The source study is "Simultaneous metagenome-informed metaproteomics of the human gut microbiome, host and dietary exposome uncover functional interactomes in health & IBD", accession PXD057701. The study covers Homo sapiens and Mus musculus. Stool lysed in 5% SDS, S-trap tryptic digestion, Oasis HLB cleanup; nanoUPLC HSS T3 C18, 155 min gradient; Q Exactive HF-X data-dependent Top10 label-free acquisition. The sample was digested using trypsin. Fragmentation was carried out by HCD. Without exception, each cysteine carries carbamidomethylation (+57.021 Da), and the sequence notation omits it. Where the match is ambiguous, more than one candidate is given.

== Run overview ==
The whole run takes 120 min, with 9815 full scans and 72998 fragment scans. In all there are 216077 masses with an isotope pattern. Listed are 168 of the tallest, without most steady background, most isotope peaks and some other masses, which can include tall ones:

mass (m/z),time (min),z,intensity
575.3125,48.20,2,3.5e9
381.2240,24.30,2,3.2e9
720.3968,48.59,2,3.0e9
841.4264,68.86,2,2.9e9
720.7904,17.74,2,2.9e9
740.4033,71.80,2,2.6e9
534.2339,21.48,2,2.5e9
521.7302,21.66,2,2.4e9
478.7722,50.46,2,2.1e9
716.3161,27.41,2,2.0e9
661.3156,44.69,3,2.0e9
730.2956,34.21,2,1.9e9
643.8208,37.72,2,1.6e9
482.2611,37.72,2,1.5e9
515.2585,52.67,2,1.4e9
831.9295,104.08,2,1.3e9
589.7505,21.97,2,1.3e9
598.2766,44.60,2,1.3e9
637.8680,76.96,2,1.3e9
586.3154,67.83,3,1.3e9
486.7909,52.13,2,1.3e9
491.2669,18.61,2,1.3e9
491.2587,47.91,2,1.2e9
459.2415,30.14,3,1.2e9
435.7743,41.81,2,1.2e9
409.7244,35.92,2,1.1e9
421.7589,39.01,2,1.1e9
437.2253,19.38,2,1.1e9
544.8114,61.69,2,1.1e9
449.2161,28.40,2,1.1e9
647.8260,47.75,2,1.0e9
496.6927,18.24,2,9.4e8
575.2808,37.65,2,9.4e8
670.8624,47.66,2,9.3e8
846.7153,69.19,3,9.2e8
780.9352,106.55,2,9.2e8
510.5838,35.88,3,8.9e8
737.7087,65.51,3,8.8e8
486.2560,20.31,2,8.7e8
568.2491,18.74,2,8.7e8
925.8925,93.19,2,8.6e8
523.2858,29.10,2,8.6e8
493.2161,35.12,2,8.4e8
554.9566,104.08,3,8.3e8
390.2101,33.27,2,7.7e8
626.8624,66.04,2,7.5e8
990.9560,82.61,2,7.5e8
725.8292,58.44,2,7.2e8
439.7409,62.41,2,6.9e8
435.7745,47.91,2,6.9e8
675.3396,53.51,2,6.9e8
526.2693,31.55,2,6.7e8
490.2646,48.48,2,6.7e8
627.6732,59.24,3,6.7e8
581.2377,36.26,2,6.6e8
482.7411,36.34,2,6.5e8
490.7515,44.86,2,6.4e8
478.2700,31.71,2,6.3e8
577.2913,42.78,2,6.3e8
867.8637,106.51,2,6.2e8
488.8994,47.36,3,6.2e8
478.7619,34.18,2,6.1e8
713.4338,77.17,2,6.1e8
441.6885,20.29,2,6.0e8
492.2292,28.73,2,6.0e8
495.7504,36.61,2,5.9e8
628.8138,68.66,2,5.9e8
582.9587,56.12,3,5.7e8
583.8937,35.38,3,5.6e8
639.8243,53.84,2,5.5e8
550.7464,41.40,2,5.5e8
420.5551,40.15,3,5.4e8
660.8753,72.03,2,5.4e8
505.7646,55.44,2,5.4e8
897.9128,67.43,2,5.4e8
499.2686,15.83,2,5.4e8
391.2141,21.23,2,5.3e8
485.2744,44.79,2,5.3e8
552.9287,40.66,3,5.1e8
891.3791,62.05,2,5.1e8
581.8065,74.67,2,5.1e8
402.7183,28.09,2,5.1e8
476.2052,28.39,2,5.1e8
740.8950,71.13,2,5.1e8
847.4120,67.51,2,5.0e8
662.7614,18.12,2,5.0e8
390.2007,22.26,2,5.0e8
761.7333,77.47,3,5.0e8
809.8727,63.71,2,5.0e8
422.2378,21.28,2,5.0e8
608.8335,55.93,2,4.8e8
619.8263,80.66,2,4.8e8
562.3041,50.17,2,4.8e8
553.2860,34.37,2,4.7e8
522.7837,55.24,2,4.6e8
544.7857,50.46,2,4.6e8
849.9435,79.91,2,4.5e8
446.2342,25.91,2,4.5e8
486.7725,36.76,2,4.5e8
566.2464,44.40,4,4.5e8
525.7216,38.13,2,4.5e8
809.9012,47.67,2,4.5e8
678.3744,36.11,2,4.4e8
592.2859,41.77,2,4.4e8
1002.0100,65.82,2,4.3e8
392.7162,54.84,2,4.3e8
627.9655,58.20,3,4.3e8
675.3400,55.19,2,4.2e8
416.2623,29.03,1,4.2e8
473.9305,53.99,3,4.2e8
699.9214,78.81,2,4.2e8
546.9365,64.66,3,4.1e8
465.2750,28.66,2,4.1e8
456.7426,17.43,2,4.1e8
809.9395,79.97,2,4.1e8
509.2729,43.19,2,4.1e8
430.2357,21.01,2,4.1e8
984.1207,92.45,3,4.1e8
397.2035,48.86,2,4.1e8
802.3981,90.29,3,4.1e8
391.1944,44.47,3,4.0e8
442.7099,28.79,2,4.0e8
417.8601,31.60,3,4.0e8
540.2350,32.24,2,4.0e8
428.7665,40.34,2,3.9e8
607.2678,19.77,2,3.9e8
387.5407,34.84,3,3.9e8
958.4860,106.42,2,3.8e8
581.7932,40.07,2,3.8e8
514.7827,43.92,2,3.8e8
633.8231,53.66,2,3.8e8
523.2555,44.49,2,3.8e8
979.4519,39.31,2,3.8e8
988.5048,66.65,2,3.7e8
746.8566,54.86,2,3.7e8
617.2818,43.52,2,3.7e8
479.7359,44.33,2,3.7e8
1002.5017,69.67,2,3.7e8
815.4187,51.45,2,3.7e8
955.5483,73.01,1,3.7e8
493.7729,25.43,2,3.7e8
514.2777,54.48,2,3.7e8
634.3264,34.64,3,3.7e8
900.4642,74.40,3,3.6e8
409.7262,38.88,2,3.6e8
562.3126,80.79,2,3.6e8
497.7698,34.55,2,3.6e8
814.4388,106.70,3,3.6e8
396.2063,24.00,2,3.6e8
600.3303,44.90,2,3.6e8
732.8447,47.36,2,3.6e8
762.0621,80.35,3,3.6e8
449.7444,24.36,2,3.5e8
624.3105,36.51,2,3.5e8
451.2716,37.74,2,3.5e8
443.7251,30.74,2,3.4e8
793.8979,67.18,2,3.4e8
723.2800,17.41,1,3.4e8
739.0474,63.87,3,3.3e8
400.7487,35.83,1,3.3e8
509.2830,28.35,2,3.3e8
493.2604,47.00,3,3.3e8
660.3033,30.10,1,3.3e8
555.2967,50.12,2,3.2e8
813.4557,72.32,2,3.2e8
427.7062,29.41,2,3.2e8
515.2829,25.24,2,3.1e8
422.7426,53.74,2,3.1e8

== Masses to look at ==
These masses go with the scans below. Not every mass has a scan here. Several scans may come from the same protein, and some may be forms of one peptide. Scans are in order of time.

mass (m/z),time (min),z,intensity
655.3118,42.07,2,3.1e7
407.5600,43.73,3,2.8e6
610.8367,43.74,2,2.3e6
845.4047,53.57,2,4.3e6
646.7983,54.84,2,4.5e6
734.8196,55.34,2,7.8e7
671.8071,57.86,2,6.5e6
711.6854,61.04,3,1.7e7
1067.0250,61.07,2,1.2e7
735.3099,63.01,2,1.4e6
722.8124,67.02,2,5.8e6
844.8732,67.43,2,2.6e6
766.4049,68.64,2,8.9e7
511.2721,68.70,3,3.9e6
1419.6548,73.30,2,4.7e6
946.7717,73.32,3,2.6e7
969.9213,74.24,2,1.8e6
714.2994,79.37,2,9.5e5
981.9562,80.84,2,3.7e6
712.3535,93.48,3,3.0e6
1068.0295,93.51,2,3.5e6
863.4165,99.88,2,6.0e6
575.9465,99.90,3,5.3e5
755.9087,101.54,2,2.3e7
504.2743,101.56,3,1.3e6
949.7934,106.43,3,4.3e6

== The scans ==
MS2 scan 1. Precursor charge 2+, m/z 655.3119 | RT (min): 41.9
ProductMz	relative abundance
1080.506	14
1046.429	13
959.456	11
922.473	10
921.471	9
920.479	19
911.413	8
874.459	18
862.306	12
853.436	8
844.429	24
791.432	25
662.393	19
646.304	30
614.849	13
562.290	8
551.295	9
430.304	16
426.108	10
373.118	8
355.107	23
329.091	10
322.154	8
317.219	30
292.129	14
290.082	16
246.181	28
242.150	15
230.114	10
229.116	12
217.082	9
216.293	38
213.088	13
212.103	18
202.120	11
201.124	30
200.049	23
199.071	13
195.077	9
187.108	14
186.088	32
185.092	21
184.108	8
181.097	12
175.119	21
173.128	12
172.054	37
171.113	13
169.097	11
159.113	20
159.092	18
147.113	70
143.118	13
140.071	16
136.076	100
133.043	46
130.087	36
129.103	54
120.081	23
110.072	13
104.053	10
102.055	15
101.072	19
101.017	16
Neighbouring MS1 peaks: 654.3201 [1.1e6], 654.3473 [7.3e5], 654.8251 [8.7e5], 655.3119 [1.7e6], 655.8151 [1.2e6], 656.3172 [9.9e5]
Labelled peaks:
147.113,y1+ +K
246.181,y2+ +V
317.219,y3+ +A
430.304,y4+ +L
662.393,y6+ +TM
791.432,y7+ +E
920.479,y8+ +E
1080.506,y9+ +C
230.114,b2+ +QT
129.103,y1-H2O+
130.087,y1-NH3+
212.103,b2-H2O+
213.088,b2-NH3+
373.118,b3-NH3+
862.306,b7-H2O+
1046.429,b9-H2O+
101.072,a1+
202.120,a2+
646.304,precursor-H2O++
102.055,Imm-E
104.053,Imm-M
133.043,Imm-C(cam)
Possible identities: {"QTCEETMLAVK": 0.99}

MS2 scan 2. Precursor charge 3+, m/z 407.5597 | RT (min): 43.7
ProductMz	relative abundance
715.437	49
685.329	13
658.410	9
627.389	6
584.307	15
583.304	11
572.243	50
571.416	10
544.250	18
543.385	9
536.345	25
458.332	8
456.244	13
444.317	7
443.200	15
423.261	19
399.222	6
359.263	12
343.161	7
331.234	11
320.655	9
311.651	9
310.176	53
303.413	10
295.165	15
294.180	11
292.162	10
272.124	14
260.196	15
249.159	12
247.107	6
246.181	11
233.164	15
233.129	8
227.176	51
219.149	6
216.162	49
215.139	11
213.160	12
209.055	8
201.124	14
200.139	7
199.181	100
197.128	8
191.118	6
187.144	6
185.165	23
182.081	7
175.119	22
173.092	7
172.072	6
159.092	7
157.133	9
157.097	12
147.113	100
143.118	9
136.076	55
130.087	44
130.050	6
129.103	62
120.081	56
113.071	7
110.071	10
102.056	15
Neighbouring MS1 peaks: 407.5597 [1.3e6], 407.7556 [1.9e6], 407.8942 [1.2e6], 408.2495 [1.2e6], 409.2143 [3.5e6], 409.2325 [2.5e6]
Labelled peaks:
147.113,y1+ +K
310.176,y2+ +Y
423.261,y3+ +I
536.345,y4+ +L
443.200,b4+
572.243,b5+ +E
685.329,b6+ +L
129.103,y1-H2O+
130.087,y1-NH3+
544.250,a5+
102.056,Imm-E
136.076,Imm-Y
Possible identities: {"GRDNELLIYK": 0.95}

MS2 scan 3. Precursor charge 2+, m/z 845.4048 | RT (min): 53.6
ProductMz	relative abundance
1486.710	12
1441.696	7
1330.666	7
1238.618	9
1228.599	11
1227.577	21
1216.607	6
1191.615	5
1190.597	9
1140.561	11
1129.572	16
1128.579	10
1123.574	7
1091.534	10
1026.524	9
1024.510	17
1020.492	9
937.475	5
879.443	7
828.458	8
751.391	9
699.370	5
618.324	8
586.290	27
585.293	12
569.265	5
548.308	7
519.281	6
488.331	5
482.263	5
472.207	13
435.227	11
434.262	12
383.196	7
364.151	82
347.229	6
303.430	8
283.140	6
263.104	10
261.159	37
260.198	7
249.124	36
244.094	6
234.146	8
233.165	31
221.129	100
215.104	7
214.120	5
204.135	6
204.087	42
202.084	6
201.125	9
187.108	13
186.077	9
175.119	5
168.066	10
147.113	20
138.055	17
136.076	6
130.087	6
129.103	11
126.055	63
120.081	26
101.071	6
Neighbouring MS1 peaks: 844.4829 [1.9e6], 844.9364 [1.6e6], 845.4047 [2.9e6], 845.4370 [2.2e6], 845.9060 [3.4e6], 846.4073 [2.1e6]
Labelled peaks:
147.113,y1+ +K
260.198,y2+ +I
347.229,y3+ +S
434.262,y4+ +S
751.391,y5+ +N(hexnac)
879.443,y6+ +Q
1026.524,y7+ +F
1140.561,y8+ +N
1227.577,y9+ +S
1441.696,y11+ +DV
249.124,b2+ +TF
364.151,b3+ +D
129.103,y1-H2O+
130.087,y1-NH3+
221.129,a2+
101.071,Imm-Q
120.081,Imm-F
Possible identities: {"TFDVSNFQN(hexnac)SSIK": 0.85}

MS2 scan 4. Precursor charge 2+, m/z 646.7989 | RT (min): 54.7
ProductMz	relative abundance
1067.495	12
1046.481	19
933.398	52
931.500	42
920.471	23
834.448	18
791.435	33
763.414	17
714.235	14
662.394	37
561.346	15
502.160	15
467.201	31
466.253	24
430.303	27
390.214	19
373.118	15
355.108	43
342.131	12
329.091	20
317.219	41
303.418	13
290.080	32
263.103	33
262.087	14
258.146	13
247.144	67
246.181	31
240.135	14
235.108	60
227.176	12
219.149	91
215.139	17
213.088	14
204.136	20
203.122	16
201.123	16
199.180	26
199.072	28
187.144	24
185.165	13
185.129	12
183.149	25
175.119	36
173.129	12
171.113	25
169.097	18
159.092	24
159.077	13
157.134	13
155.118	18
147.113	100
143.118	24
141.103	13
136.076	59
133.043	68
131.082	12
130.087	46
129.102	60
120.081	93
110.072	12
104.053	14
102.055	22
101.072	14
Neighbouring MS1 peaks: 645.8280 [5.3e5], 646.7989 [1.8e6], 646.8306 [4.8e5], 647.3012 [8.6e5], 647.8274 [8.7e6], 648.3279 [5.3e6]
Against scan 1, this peptide measures about 17.03 Da lighter. The peaks in common include scan 1's y1+, y2+, y3+, y4+, y6+, y7+ and y8+. Shifted by that mass: that scan's b2+ to 213.088.
Labelled peaks:
147.113,y1+ +K
246.181,y2+ +V
317.219,y3+ +A
430.303,y4+ +L
561.346,y5+ +M
662.394,y6+ +T
791.435,y7+ +E
920.471,y8+ +E
213.088,b2+ +(pyro)-QT
373.118,b3+ +C
502.160,b4+ +E
129.102,y1-H2O+
130.087,y1-NH3+
355.108,b3-H2O+
714.235,b6-H2O+
101.072,Imm-Q
102.055,Imm-E
104.053,Imm-M
133.043,Imm-C(cam)
Possible identities: {"(pyro)-QTCEETMLAVK": 0.99}

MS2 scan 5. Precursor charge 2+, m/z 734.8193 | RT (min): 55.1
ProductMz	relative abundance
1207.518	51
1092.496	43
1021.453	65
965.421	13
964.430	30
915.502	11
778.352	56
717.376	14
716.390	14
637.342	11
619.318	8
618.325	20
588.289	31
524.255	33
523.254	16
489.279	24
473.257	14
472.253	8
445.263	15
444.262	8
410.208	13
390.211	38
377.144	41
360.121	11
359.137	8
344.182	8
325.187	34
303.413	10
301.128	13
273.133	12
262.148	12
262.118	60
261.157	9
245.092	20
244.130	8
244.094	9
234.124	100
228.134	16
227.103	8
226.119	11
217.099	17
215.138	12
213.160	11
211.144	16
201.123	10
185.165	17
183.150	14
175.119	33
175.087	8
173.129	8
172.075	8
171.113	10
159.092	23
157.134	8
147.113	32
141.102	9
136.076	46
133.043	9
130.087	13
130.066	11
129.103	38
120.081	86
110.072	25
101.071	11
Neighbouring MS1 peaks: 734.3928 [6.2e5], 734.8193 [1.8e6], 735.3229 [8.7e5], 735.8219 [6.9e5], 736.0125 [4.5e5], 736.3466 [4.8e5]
Labelled peaks:
175.119,y1+ +R
262.148,y2+ +S
390.211,y4+ +GA
489.279,y5+ +V
618.325,y6+ +E
778.352,y7+ +C
964.430,y8+ +W
1021.453,y9+ +G
1092.496,y10+ +A
1207.518,y11+ +D
262.118,b2+ +NF
377.144,b3+ +D
472.253,y5-NH3+
245.092,b2-NH3+
359.137,b3-H2O+
360.121,b3-NH3+
234.124,a2+
228.134,internal VGA
244.094,internal DAG
120.081,Imm-F
133.043,Imm-C(cam)
159.092,Imm-W
Possible identities: {"NFDAGWCEVGASR": 0.99}

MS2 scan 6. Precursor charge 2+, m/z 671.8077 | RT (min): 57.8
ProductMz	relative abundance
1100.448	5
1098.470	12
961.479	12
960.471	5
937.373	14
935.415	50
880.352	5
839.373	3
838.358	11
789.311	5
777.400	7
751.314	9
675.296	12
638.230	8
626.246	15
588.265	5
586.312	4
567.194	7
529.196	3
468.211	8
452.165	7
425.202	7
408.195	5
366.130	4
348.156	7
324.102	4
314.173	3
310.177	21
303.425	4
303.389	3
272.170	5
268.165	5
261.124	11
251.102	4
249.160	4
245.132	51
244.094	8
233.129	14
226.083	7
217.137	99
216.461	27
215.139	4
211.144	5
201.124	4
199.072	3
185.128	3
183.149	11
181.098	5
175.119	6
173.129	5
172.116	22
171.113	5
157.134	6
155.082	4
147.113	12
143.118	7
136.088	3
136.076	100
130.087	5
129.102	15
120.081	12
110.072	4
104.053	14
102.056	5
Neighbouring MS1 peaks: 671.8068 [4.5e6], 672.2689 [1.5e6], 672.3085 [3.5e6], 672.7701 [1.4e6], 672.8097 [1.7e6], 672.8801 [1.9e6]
Labelled peaks:
147.113,y1+ +K
310.177,y2+ +Y
425.202,y3+ +D
588.265,y4+ +Y
675.296,y5+ +S
838.358,y6+ +Y
935.415,y7+ +P
468.211,y7++
1098.470,y8+ +Y
245.132,b2+ +ML
408.195,b3+ +Y
129.102,y1-H2O+
130.087,y1-NH3+
217.137,a2+
233.129,internal YP-CO
251.102,internal YS
261.124,internal YP
348.156,internal PYS
366.130,internal SYD
529.196,internal YSYD
626.246,internal PYSYD
789.311,internal PYSYDY
104.053,Imm-M
136.076,Imm-Y
Possible identities: {"MLYPYSYDYK": 0.99}

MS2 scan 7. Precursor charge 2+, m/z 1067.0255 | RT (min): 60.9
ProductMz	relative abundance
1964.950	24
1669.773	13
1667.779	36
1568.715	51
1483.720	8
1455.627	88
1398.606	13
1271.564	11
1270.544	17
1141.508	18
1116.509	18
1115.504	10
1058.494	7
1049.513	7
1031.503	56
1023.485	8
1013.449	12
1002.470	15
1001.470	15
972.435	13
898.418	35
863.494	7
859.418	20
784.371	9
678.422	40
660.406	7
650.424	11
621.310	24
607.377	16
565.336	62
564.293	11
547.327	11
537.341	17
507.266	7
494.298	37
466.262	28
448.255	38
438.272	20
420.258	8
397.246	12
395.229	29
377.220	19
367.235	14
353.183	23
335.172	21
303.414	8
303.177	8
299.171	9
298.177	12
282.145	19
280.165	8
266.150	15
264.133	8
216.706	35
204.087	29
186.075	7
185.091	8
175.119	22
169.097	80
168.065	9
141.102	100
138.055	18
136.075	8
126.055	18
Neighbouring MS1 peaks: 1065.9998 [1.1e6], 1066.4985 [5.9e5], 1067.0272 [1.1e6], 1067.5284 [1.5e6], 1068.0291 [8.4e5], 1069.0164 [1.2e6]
Labelled peaks:
175.119,y1+ +R
303.177,y2+ +Q
507.266,y4+ +GF
564.293,y5+ +G
621.310,y6+ +G
784.371,y7+ +Y
898.418,y8+ +N
1013.449,y9+ +D
1141.508,y10+ +Q
1270.544,y11+ +E
1398.606,y12+ +Q
1455.627,y13+ +G
1568.715,y14+ +L
1667.779,y15+ +V
1964.950,y18+ +PSI
1031.503,y19++ +P
169.097,b2+ +AP
266.150,b3+ +P
353.183,b4+ +S
466.262,b5+ +I
565.336,b6+ +V
678.422,b7+ +L
863.494,b9+ +GQ
335.172,b4-H2O+
448.255,b5-H2O+
547.327,b6-H2O+
660.406,b7-H2O+
141.102,a2+
438.272,a5+
537.341,a6+
650.424,a7+
185.091,internal PS
264.133,internal PPS-H2O
280.165,internal PSI-H2O
282.145,internal PPS
298.177,internal PSI
299.171,internal LGQ
395.229,internal PPSI
397.246,internal PSIV
494.298,internal PPSIV
136.075,Imm-Y
Possible identities: {"APPSIVLGQEQDNYGGGFQR": 0.99}

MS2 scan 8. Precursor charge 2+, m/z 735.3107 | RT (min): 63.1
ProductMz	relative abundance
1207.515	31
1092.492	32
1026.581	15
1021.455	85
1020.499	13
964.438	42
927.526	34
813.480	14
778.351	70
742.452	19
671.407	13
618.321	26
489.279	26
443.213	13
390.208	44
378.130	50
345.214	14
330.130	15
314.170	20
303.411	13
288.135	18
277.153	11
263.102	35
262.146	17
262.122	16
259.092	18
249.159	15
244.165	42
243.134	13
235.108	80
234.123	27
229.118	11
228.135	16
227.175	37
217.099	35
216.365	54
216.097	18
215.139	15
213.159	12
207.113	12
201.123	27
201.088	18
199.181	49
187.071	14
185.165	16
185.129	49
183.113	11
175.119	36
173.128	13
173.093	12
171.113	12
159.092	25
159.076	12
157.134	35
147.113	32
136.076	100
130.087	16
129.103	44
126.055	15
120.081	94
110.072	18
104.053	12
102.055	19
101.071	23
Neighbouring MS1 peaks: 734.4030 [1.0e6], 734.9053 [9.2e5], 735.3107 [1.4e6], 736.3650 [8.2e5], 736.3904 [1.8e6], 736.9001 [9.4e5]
Compared with scan 5, the neutral mass is about 0.98 Da heavier. Shared peaks include scan 5's y4+, y5+, y6+, y7+, y8+, y9+, y10+ and y11+. Shifted by that mass: that scan's b2+ to 263.102, b3+ to 378.130.
Labelled peaks:
175.119,y1+ +R
390.208,y4+ +GAS
489.279,y5+ +V
618.321,y6+ +E
778.351,y7+ +C
964.438,y8+ +W
1021.455,y9+ +G
1092.492,y10+ +A
1207.515,y11+ +D
263.102,b2+ +N(deam)F
378.130,b3+ +D
235.108,a2+
216.097,internal GAS
228.135,internal VGA
102.055,Imm-E
120.081,Imm-F
159.092,Imm-W
Possible identities: {"N(deam)FDAGWCEVGASR": 0.98}

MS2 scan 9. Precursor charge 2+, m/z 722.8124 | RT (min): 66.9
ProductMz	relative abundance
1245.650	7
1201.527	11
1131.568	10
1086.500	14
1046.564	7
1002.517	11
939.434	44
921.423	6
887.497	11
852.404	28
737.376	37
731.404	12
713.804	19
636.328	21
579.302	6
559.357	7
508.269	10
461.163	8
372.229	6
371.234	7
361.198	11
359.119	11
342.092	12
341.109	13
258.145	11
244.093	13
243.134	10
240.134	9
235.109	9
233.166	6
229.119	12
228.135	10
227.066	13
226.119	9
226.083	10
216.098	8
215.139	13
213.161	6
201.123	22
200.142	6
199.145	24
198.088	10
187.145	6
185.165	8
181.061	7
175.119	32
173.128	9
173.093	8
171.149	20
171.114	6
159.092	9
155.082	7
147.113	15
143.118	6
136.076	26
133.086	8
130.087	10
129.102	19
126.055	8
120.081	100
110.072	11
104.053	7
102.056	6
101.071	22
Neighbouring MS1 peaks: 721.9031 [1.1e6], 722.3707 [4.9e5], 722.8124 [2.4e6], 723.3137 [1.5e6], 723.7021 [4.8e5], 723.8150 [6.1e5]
Labelled peaks:
175.119,y1+ +R
361.198,y2+ +W
508.269,y3+ +F
579.302,y4+ +A
636.328,y5+ +G
737.376,y6+ +T
852.404,y7+ +D
939.434,y8+ +S
1086.500,y9+ +F
1201.527,y10+ +D
244.093,b2+ +QD
359.119,b3+ +D
921.423,y8-H2O+
226.083,b2-H2O+
227.066,b2-NH3+
341.109,b3-H2O+
342.092,b3-NH3+
101.071,a1+
216.098,a2+
713.804,precursor-H2O++
235.109,internal FS
120.081,Imm-F
159.092,Imm-W
Possible identities: {"QDDFSDTGAFWR": 0.99}

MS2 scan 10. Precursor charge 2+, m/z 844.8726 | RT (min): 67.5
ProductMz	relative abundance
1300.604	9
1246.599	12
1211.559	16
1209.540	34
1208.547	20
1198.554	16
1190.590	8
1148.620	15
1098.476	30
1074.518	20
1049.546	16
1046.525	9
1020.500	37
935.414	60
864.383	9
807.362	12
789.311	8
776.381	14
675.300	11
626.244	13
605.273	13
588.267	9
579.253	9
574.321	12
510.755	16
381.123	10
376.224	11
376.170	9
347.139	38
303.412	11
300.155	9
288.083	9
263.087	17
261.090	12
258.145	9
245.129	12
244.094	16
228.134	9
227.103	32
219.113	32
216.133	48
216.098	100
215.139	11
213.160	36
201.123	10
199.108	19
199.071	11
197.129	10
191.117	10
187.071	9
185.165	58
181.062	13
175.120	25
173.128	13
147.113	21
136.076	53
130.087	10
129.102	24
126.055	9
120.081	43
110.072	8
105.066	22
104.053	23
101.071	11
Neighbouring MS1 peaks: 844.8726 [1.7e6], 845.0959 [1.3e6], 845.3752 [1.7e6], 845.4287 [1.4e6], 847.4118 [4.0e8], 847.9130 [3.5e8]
Relative to scan 6, this peptide measures about 346.13 Da heavier. The peaks in common include that scan's y1+, y4+, y5+, y7+ and y8+.
Labelled peaks:
147.113,y1+ +K
588.267,y4+ +YDY
675.300,y5+ +S
935.414,y7+ +PY
1098.476,y8+ +Y
1211.559,y9+ +L
216.098,b2+ +SQ
347.139,b3+ +M
129.102,y1-H2O+
130.087,y1-NH3+
199.071,b2-NH3+
376.170,internal MML
626.244,internal PYSYD
789.311,internal PYSYDY
101.071,Imm-Q
104.053,Imm-M
136.076,Imm-Y
Possible identities: {"SQMMLYPYSYDYK": 0.99}

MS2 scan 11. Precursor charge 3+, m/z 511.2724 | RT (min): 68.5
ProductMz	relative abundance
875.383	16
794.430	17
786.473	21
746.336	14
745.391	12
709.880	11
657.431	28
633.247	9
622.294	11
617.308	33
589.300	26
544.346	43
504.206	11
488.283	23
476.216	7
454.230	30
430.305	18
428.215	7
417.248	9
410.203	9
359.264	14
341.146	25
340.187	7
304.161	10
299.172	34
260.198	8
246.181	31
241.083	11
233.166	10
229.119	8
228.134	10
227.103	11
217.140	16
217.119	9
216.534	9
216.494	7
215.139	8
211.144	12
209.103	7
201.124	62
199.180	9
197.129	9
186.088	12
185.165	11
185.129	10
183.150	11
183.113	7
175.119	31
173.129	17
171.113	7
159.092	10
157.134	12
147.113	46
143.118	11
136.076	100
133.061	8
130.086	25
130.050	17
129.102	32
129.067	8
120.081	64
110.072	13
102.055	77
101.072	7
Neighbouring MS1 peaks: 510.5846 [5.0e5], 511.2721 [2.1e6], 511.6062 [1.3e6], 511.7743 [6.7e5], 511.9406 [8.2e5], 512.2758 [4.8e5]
Labelled peaks:
147.113,y1+ +K
246.181,y2+ +V
359.264,y3+ +L
430.305,y4+ +A
544.346,y5+ +N
657.431,y6+ +L
786.473,y7+ +E
211.144,b2+ +LP
340.187,b3+ +E
454.230,b4+ +N
746.336,b6+ +YE
875.383,b7+ +E
129.102,y1-H2O+
130.086,y1-NH3+
183.150,a2+
299.172,internal LNA
341.146,internal PEN
428.215,internal ELNA
504.206,internal PENY
102.055,Imm-E
136.076,Imm-Y
Possible identities: {"LPENYEELNALVK": 0.99}

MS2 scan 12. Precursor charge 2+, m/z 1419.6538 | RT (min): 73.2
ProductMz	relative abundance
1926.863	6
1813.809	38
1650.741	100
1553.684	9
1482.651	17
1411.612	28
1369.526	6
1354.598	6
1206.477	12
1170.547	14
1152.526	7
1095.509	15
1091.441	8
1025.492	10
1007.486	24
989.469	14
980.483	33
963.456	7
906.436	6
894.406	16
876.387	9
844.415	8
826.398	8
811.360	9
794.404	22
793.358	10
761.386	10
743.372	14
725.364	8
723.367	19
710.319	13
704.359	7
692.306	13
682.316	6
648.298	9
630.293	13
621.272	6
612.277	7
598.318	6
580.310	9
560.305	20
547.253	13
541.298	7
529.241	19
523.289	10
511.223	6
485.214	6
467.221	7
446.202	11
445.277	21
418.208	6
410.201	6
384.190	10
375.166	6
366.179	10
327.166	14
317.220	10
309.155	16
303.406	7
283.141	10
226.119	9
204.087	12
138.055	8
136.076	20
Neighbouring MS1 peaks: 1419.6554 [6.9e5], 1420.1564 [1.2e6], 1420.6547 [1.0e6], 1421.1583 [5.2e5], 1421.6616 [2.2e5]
Labelled peaks:
317.220,y3+ +GIK
445.277,y4+ +Q
560.305,y5+ +D
723.367,y6+ +Y
794.404,y7+ +A
980.483,y8+ +W
1095.509,y9+ +D
1354.598,y12+ +GSD
1411.612,y13+ +G
1482.651,y14+ +A
1553.684,y15+ +A
1650.741,y16+ +P
1813.809,y17+ +Y
710.319,b7+
811.360,b8+ +T
1025.492,b10+ +TI
963.456,y8-NH3+
621.272,b6-H2O+
692.306,b7-H2O+
793.358,b8-H2O+
894.406,b9-H2O+
1007.486,b10-H2O+
1170.547,b11-H2O+
682.316,a7+
226.119,internal PGA
283.141,internal GPGA
327.166,internal PGAT
375.166,internal YGPG
541.298,internal PGATTI
136.076,Imm-Y
Possible identities: {"YTYGPGATTIYPAAGGSDDWAYDQGIK": 0.99}

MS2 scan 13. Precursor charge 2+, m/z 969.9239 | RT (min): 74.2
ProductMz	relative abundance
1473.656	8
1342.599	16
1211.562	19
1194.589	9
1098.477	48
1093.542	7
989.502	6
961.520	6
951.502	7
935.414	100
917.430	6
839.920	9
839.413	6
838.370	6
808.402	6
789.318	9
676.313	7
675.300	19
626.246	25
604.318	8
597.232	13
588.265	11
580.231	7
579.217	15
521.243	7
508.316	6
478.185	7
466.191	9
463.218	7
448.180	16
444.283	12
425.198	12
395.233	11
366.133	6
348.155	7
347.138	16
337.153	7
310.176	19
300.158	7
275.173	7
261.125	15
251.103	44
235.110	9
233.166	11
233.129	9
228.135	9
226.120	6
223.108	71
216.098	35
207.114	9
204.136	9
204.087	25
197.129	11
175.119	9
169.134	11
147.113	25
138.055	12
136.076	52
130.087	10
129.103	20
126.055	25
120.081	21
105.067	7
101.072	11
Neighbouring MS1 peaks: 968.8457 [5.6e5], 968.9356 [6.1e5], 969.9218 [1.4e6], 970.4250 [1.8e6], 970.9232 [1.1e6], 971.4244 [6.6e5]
Against scan 10, the neutral mass is about 250.10 Da heavier. Recurring here: scan 10's y1+, y4+, y5+, y7+, y8+ and y9+. Shifted by that mass: that scan's b2+ to 466.191 (b4+ here), b3+ to 597.232 (b5+ here).
Labelled peaks:
147.113,y1+ +K
310.176,y2+ +Y
425.198,y3+ +D
588.265,y4+ +Y
675.300,y5+ +S
838.370,y6+ +Y
935.414,y7+ +P
1098.477,y8+ +Y
1211.562,y9+ +L
1342.599,y10+ +M
1473.656,y11+ +M
251.103,b2+ +SY
466.191,b4+ +SQ
597.232,b5+ +M
129.103,y1-H2O+
130.087,y1-NH3+
448.180,b4-H2O+
579.217,b5-H2O+
223.108,a2+
216.098,internal SQ
233.129,internal YP-CO
261.125,internal YP
347.138,internal SQM
348.155,internal PYS
626.246,internal PYSYD
101.072,Imm-Q
136.076,Imm-Y
Possible identities: {"SYSQMMLYPYSYDYK": 0.99}

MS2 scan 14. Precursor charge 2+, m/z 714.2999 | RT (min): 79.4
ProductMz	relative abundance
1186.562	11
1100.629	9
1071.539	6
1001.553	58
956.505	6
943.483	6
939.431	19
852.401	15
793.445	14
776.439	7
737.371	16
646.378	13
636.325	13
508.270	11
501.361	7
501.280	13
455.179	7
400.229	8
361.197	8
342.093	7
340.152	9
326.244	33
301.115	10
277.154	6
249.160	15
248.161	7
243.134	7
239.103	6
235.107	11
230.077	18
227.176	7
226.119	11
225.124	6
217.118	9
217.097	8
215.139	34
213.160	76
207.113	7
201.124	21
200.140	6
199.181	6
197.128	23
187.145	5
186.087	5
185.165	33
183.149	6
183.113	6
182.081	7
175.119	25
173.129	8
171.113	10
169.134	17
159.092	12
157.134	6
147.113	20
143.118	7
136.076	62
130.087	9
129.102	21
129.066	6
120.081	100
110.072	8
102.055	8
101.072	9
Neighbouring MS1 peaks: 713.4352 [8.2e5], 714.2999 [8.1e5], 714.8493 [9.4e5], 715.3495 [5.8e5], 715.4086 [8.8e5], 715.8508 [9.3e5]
Compared with scan 9, this peptide measures about 17.03 Da lighter. Shared peaks include that scan's y1+, y2+, y3+, y5+, y6+, y7+ and y8+. Shifted by that mass: scan 9's b3+ to 342.093.
Labelled peaks:
175.119,y1+ +R
361.197,y2+ +W
508.270,y3+ +F
636.325,y5+ +GA
737.371,y6+ +T
852.401,y7+ +D
939.431,y8+ +S
342.093,b3+ +(pyro)-QDD
101.072,Imm-Q
120.081,Imm-F
159.092,Imm-W
Possible identities: {"(pyro)-QDDFSDTGAFWR": 0.99}

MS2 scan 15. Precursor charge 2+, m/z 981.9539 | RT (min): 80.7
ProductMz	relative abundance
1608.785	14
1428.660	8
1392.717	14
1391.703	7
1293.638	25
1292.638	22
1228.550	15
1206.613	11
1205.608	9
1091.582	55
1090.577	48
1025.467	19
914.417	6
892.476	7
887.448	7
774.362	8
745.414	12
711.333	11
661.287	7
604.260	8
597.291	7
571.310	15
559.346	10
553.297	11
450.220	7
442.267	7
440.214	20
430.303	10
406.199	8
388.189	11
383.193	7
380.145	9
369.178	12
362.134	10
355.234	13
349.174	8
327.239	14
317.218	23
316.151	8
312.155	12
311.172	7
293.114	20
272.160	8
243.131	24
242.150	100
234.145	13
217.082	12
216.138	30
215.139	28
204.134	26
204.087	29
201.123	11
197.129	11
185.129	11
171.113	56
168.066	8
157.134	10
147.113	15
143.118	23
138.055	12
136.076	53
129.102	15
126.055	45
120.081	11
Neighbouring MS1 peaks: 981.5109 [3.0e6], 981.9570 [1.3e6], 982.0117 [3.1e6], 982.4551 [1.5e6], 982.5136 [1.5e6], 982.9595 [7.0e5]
Labelled peaks:
147.113,y1+ +K
234.145,y2+ +S
349.174,y3+ +D
450.220,y4+ +T
597.291,y5+ +F
914.417,y6+ +N(hexnac)
1228.550,y8+ +WQ
1428.660,y10+ +SI
243.131,b2+ +EL
406.199,b3+ +Y
129.102,y1-H2O+
216.138,y2-H2O+
388.189,b3-H2O+
604.260,b5-H2O+
215.139,a2+
362.134,internal YES-H2O
380.145,internal YES
120.081,Imm-F
136.076,Imm-Y
Possible identities: {"ELYESIWQN(hexnac)FTDSK": 0.80}

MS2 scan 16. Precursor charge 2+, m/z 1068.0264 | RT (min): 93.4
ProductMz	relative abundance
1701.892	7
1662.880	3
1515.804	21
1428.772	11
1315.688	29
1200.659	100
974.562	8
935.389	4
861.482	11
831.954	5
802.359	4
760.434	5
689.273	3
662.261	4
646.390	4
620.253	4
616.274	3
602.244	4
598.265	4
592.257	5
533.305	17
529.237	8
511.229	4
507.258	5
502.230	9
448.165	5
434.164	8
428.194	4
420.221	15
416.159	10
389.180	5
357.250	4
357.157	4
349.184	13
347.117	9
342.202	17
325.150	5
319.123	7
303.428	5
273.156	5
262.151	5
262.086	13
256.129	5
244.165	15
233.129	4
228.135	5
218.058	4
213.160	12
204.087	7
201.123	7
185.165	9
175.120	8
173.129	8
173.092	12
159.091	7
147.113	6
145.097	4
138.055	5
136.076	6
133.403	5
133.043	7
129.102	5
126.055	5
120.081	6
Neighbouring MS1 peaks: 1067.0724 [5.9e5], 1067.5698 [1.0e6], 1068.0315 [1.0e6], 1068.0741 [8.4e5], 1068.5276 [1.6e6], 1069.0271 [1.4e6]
Labelled peaks:
175.120,y1+ +R
262.151,y2+ +S
349.184,y3+ +S
420.221,y4+ +A
533.305,y5+ +L
646.390,y6+ +I
760.434,y7+ +N
861.482,y8+ +T
974.562,y9+ +L
1200.659,y11+ +PE
1315.688,y12+ +D
1428.772,y13+ +L
1515.804,y14+ +S
1701.892,y15+ +W
173.092,b2+ +TA
620.253,b5+ +TCW
935.389,b8+ +SLD
256.129,b3-H2O+
416.159,b4-H2O+
602.244,b5-H2O+
689.273,b6-H2O+
802.359,b7-H2O+
145.097,a2+
592.257,a5+
173.129,internal SL-CO
201.123,internal SL
228.135,internal NI
262.086,internal TC
319.123,internal CW-CO
347.117,internal CW
448.165,internal TCW
502.230,internal WSLD
133.043,Imm-C(cam)
159.091,Imm-W
Possible identities: {"TATCWSLDPELTNILASSR": 0.99}

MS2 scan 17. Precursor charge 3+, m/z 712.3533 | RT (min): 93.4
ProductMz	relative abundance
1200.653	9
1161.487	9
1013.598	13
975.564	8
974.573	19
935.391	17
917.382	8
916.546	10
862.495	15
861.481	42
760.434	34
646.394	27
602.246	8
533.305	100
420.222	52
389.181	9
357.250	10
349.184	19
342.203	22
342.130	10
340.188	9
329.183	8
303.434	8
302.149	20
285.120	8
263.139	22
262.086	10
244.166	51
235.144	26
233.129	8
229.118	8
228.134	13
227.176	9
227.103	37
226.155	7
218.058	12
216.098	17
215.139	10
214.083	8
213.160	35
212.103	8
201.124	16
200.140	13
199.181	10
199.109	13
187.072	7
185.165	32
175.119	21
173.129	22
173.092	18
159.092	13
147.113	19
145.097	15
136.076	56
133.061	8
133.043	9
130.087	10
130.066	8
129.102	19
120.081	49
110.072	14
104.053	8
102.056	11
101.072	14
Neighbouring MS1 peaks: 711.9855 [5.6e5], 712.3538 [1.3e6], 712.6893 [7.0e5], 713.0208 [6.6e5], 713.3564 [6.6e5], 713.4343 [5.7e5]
Same neutral mass as scan 16, at another charge and at about the same time. The peaks in common include that scan's y3+, y4+, y5+, y6+, y7+, y8+, y9+ and y11+.
Labelled peaks:
175.119,y1+ +R
349.184,y3+ +SS
420.222,y4+ +A
533.305,y5+ +L
646.394,y6+ +I
760.434,y7+ +N
861.481,y8+ +T
974.573,y9+ +L
1200.653,y11+ +PE
173.092,b2+ +TA
935.391,b8+
1161.487,b10+ +PE
602.246,b5-H2O+
917.382,b8-H2O+
145.097,a2+
329.183,internal LTN
340.188,internal PEL
342.130,internal DPE
102.056,Imm-E
133.043,Imm-C(cam)
159.092,Imm-W
Possible identities: {"TATCWSLDPELTNILASSR": 0.99}

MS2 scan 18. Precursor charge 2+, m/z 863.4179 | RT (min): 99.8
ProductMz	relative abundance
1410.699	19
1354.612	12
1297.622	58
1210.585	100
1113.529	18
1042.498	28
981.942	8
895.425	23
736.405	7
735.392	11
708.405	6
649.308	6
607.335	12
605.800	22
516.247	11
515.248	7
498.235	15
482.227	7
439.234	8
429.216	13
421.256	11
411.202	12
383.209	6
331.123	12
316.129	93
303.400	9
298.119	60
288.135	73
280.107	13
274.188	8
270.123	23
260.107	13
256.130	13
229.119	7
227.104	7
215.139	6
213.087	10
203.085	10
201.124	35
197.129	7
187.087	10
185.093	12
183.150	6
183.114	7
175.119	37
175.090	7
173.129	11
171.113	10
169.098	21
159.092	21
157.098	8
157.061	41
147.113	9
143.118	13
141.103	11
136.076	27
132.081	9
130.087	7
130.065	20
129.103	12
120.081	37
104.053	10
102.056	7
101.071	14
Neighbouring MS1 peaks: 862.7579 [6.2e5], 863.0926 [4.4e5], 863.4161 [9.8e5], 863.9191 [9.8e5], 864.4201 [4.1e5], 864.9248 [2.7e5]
Labelled peaks:
175.119,y1+ +R
274.188,y2+ +V
421.256,y3+ +F
607.335,y4+ +W
735.392,y5+ +Q
895.425,y6+ +C
1042.498,y7+ +F
1113.529,y8+ +A
1210.585,y9+ +P
605.800,y9++
1297.622,y10+ +S
649.308,y10++
1410.699,y11+ +I
316.129,b2+ +EW
429.216,b3+ +I
516.247,b4+ +S
298.119,b2-H2O+
411.202,b3-H2O+
498.235,b4-H2O+
102.056,a1+
288.135,a2+
141.103,internal PA-CO
157.098,internal SP-CO
169.098,internal PA
173.129,internal IS-CO
183.114,internal IS-H2O
185.093,internal SP
201.124,internal IS
256.130,internal SPA
101.071,Imm-Q
120.081,Imm-F
159.092,Imm-W
Possible identities: {"EWISPAFCQWFVR": 0.99}

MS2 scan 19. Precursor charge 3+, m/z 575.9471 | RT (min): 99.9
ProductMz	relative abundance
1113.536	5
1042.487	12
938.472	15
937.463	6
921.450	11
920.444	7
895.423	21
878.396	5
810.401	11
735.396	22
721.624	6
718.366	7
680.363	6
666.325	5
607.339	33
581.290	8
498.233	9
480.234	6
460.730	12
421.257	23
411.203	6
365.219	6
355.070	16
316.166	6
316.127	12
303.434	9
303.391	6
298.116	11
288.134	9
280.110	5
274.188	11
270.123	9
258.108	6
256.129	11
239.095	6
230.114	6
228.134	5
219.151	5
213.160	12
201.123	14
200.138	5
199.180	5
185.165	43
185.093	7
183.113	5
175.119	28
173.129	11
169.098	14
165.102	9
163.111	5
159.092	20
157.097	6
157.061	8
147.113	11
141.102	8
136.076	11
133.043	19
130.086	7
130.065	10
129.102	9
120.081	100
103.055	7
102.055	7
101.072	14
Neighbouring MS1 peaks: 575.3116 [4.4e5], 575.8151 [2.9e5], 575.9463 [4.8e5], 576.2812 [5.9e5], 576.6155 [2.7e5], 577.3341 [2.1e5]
Same neutral mass as scan 18, at another charge and at about the same time. Recurring here: that scan's y1+, y2+, y3+, y4+, y5+, y6+, y7+ and y8+.
Labelled peaks:
175.119,y1+ +R
274.188,y2+ +V
421.257,y3+ +F
607.339,y4+ +W
735.396,y5+ +Q
895.423,y6+ +C
1042.487,y7+ +F
1113.536,y8+ +A
316.127,b2+ +EW
718.366,y5-NH3+
878.396,y6-NH3+
298.116,b2-H2O+
411.203,b3-H2O+
498.233,b4-H2O+
666.325,b6-H2O+
102.055,a1+
288.134,a2+
141.102,internal PA-CO
157.097,internal SP-CO
169.098,internal PA
173.129,internal IS-CO
183.113,internal IS-H2O
185.093,internal SP
201.123,internal IS
256.129,internal SPA
316.166,internal PAF
101.072,Imm-Q
120.081,Imm-F
133.043,Imm-C(cam)
159.092,Imm-W
Possible identities: {"EWISPAFCQWFVR": 0.99}
Probable co-eluting peptide: LVQEVTDFAK [z=2] - y1+ 147.113, b2+ 213.160, y3+ 365.219, y5+ 581.290, y6+ 680.363, y8+ 937.463

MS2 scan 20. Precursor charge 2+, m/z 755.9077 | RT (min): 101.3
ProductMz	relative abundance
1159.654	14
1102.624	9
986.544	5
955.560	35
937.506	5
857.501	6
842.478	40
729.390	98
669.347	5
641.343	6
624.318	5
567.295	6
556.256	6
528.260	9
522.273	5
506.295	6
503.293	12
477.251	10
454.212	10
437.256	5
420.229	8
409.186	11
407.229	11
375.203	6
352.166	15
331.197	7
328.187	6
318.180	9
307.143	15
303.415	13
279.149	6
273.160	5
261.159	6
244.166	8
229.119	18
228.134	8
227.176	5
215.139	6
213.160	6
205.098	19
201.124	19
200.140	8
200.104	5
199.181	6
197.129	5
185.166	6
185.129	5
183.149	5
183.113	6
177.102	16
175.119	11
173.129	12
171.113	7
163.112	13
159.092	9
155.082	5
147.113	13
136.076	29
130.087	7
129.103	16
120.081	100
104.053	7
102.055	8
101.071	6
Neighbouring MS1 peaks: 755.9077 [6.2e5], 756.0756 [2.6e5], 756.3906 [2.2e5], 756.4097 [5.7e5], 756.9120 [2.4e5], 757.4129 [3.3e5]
Labelled peaks:
175.119,y1+ +R
503.293,y4+ +SQI
729.390,y6+ +PE
842.478,y7+ +L
955.560,y8+ +L
1102.624,y9+ +F
1159.654,y10+ +G
205.098,b2+ +GF
352.166,b3+ +F
409.186,b4+ +G
556.256,b5+ +F
669.347,b6+ +L
177.102,a2+
528.260,a5+
641.343,a6+
199.181,internal LL-CO
227.176,internal LL
261.159,internal FL
318.180,internal GFL
101.071,Imm-Q
102.055,Imm-E
120.081,Imm-F
Possible identities: {"GFFGFLLPESQIR": 0.99}

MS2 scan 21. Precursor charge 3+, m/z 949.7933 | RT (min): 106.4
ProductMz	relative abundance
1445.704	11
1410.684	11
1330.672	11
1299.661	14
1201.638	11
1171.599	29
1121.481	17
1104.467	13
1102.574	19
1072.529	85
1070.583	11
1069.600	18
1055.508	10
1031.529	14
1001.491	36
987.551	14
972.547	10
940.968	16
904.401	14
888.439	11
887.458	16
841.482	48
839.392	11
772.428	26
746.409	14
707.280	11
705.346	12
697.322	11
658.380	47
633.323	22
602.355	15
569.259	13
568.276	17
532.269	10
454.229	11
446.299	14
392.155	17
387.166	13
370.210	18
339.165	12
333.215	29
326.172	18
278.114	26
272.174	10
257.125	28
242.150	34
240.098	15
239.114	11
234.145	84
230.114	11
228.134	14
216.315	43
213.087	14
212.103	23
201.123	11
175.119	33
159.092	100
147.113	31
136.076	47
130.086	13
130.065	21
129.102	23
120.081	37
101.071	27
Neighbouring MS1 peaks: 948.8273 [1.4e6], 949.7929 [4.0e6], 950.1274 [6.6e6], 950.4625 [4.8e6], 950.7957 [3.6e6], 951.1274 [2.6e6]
Labelled peaks:
147.113,y1+ +K
234.145,y2+ +S
333.215,y3+ +V
446.299,y4+ +L
658.380,y6+ +PD
772.428,y7+ +N
887.458,y8+ +D
1001.491,y9+ +N
1072.529,y10+ +A
1171.599,y11+ +V
1299.661,y12+ +Q
278.114,b2+ +YN
392.155,b3+ +N
707.280,b5+ +WE
1121.481,b9+
129.102,y1-H2O+
130.086,y1-NH3+
1055.508,y10-NH3+
1410.684,y13-NH3+
1104.467,b9-NH3+
212.103,internal NP
213.087,internal PD
228.134,internal QV
242.150,internal IQ
257.125,internal QQ
326.172,internal PDL
370.210,internal IQQ
387.166,internal EAW
101.071,Imm-Q
136.076,Imm-Y
159.092,Imm-W
Possible identities: {"YNNWETIEAWIQQVANDNPDLVSK": 0.99}

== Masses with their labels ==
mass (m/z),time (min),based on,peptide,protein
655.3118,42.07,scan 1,QTCEETMLAVK,Cpb1
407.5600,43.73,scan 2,GRDNELLIYK,Apcs
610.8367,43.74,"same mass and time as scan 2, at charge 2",GRDNELLIYK,Apcs
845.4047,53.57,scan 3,TFDVSNFQN(hexnac)SSIK,Ace
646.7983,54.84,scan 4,(pyro)-QTCEETMLAVK,Cpb1
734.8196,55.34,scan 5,NFDAGWCEVGASR,Cpb1
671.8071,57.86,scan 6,MLYPYSYDYK,Cpb1
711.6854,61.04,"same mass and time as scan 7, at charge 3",APPSIVLGQEQDNYGGGFQR,Apcs
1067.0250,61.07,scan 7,APPSIVLGQEQDNYGGGFQR,Apcs
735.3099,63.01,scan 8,N(deam)FDAGWCEVGASR,Cpb1
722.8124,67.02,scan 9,QDDFSDTGAFWR,Ace
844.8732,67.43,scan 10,SQMMLYPYSYDYK,Cpb1
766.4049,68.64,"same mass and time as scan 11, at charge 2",LPENYEELNALVK,Cpb1
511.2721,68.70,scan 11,LPENYEELNALVK,Cpb1
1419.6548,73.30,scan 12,YTYGPGATTIYPAAGGSDDWAYDQGIK,Cpb1
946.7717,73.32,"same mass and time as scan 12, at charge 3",YTYGPGATTIYPAAGGSDDWAYDQGIK,Cpb1
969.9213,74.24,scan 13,SYSQMMLYPYSYDYK,Cpb1
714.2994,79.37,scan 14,(pyro)-QDDFSDTGAFWR,Ace
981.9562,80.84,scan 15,ELYESIWQN(hexnac)FTDSK (uncertain),"Ace, if the peptide is right"
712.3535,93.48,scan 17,TATCWSLDPELTNILASSR,Ace
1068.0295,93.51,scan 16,TATCWSLDPELTNILASSR,Ace
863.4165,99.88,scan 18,EWISPAFCQWFVR,Cpb1
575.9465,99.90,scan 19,EWISPAFCQWFVR,Cpb1
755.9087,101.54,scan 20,GFFGFLLPESQIR,Cpb1
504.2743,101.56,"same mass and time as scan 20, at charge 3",GFFGFLLPESQIR,Cpb1
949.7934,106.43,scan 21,YNNWETIEAWIQQVANDNPDLVSK,Cpb1

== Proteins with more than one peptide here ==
- Scans 1, 4, 5, 6, 8, 10, 11, 12, 13, 18, 19, 20 and 21: 10 peptides of Carboxypeptidase B (Cpb1, B2RS76, Mus musculus). These scans cover residues 117-140, 177-189, 251-263, 303-330, 344-370 and 381-404 of its 415 residues.
- Scans 2 and 7: 2 peptides of Serum amyloid P-component (Apcs, P12246, Mus musculus). These scans cover residues 76-85 and 147-166 of its 224 residues.
- Scans 3, 9, 14, 16 and 17: 3 peptides of Angiotensin-converting enzyme (Ace, P09470, Mus musculus). These scans cover residues 167-185, 222-233 and 711-723 of its 1312 residues. Scan 15 may belong here too.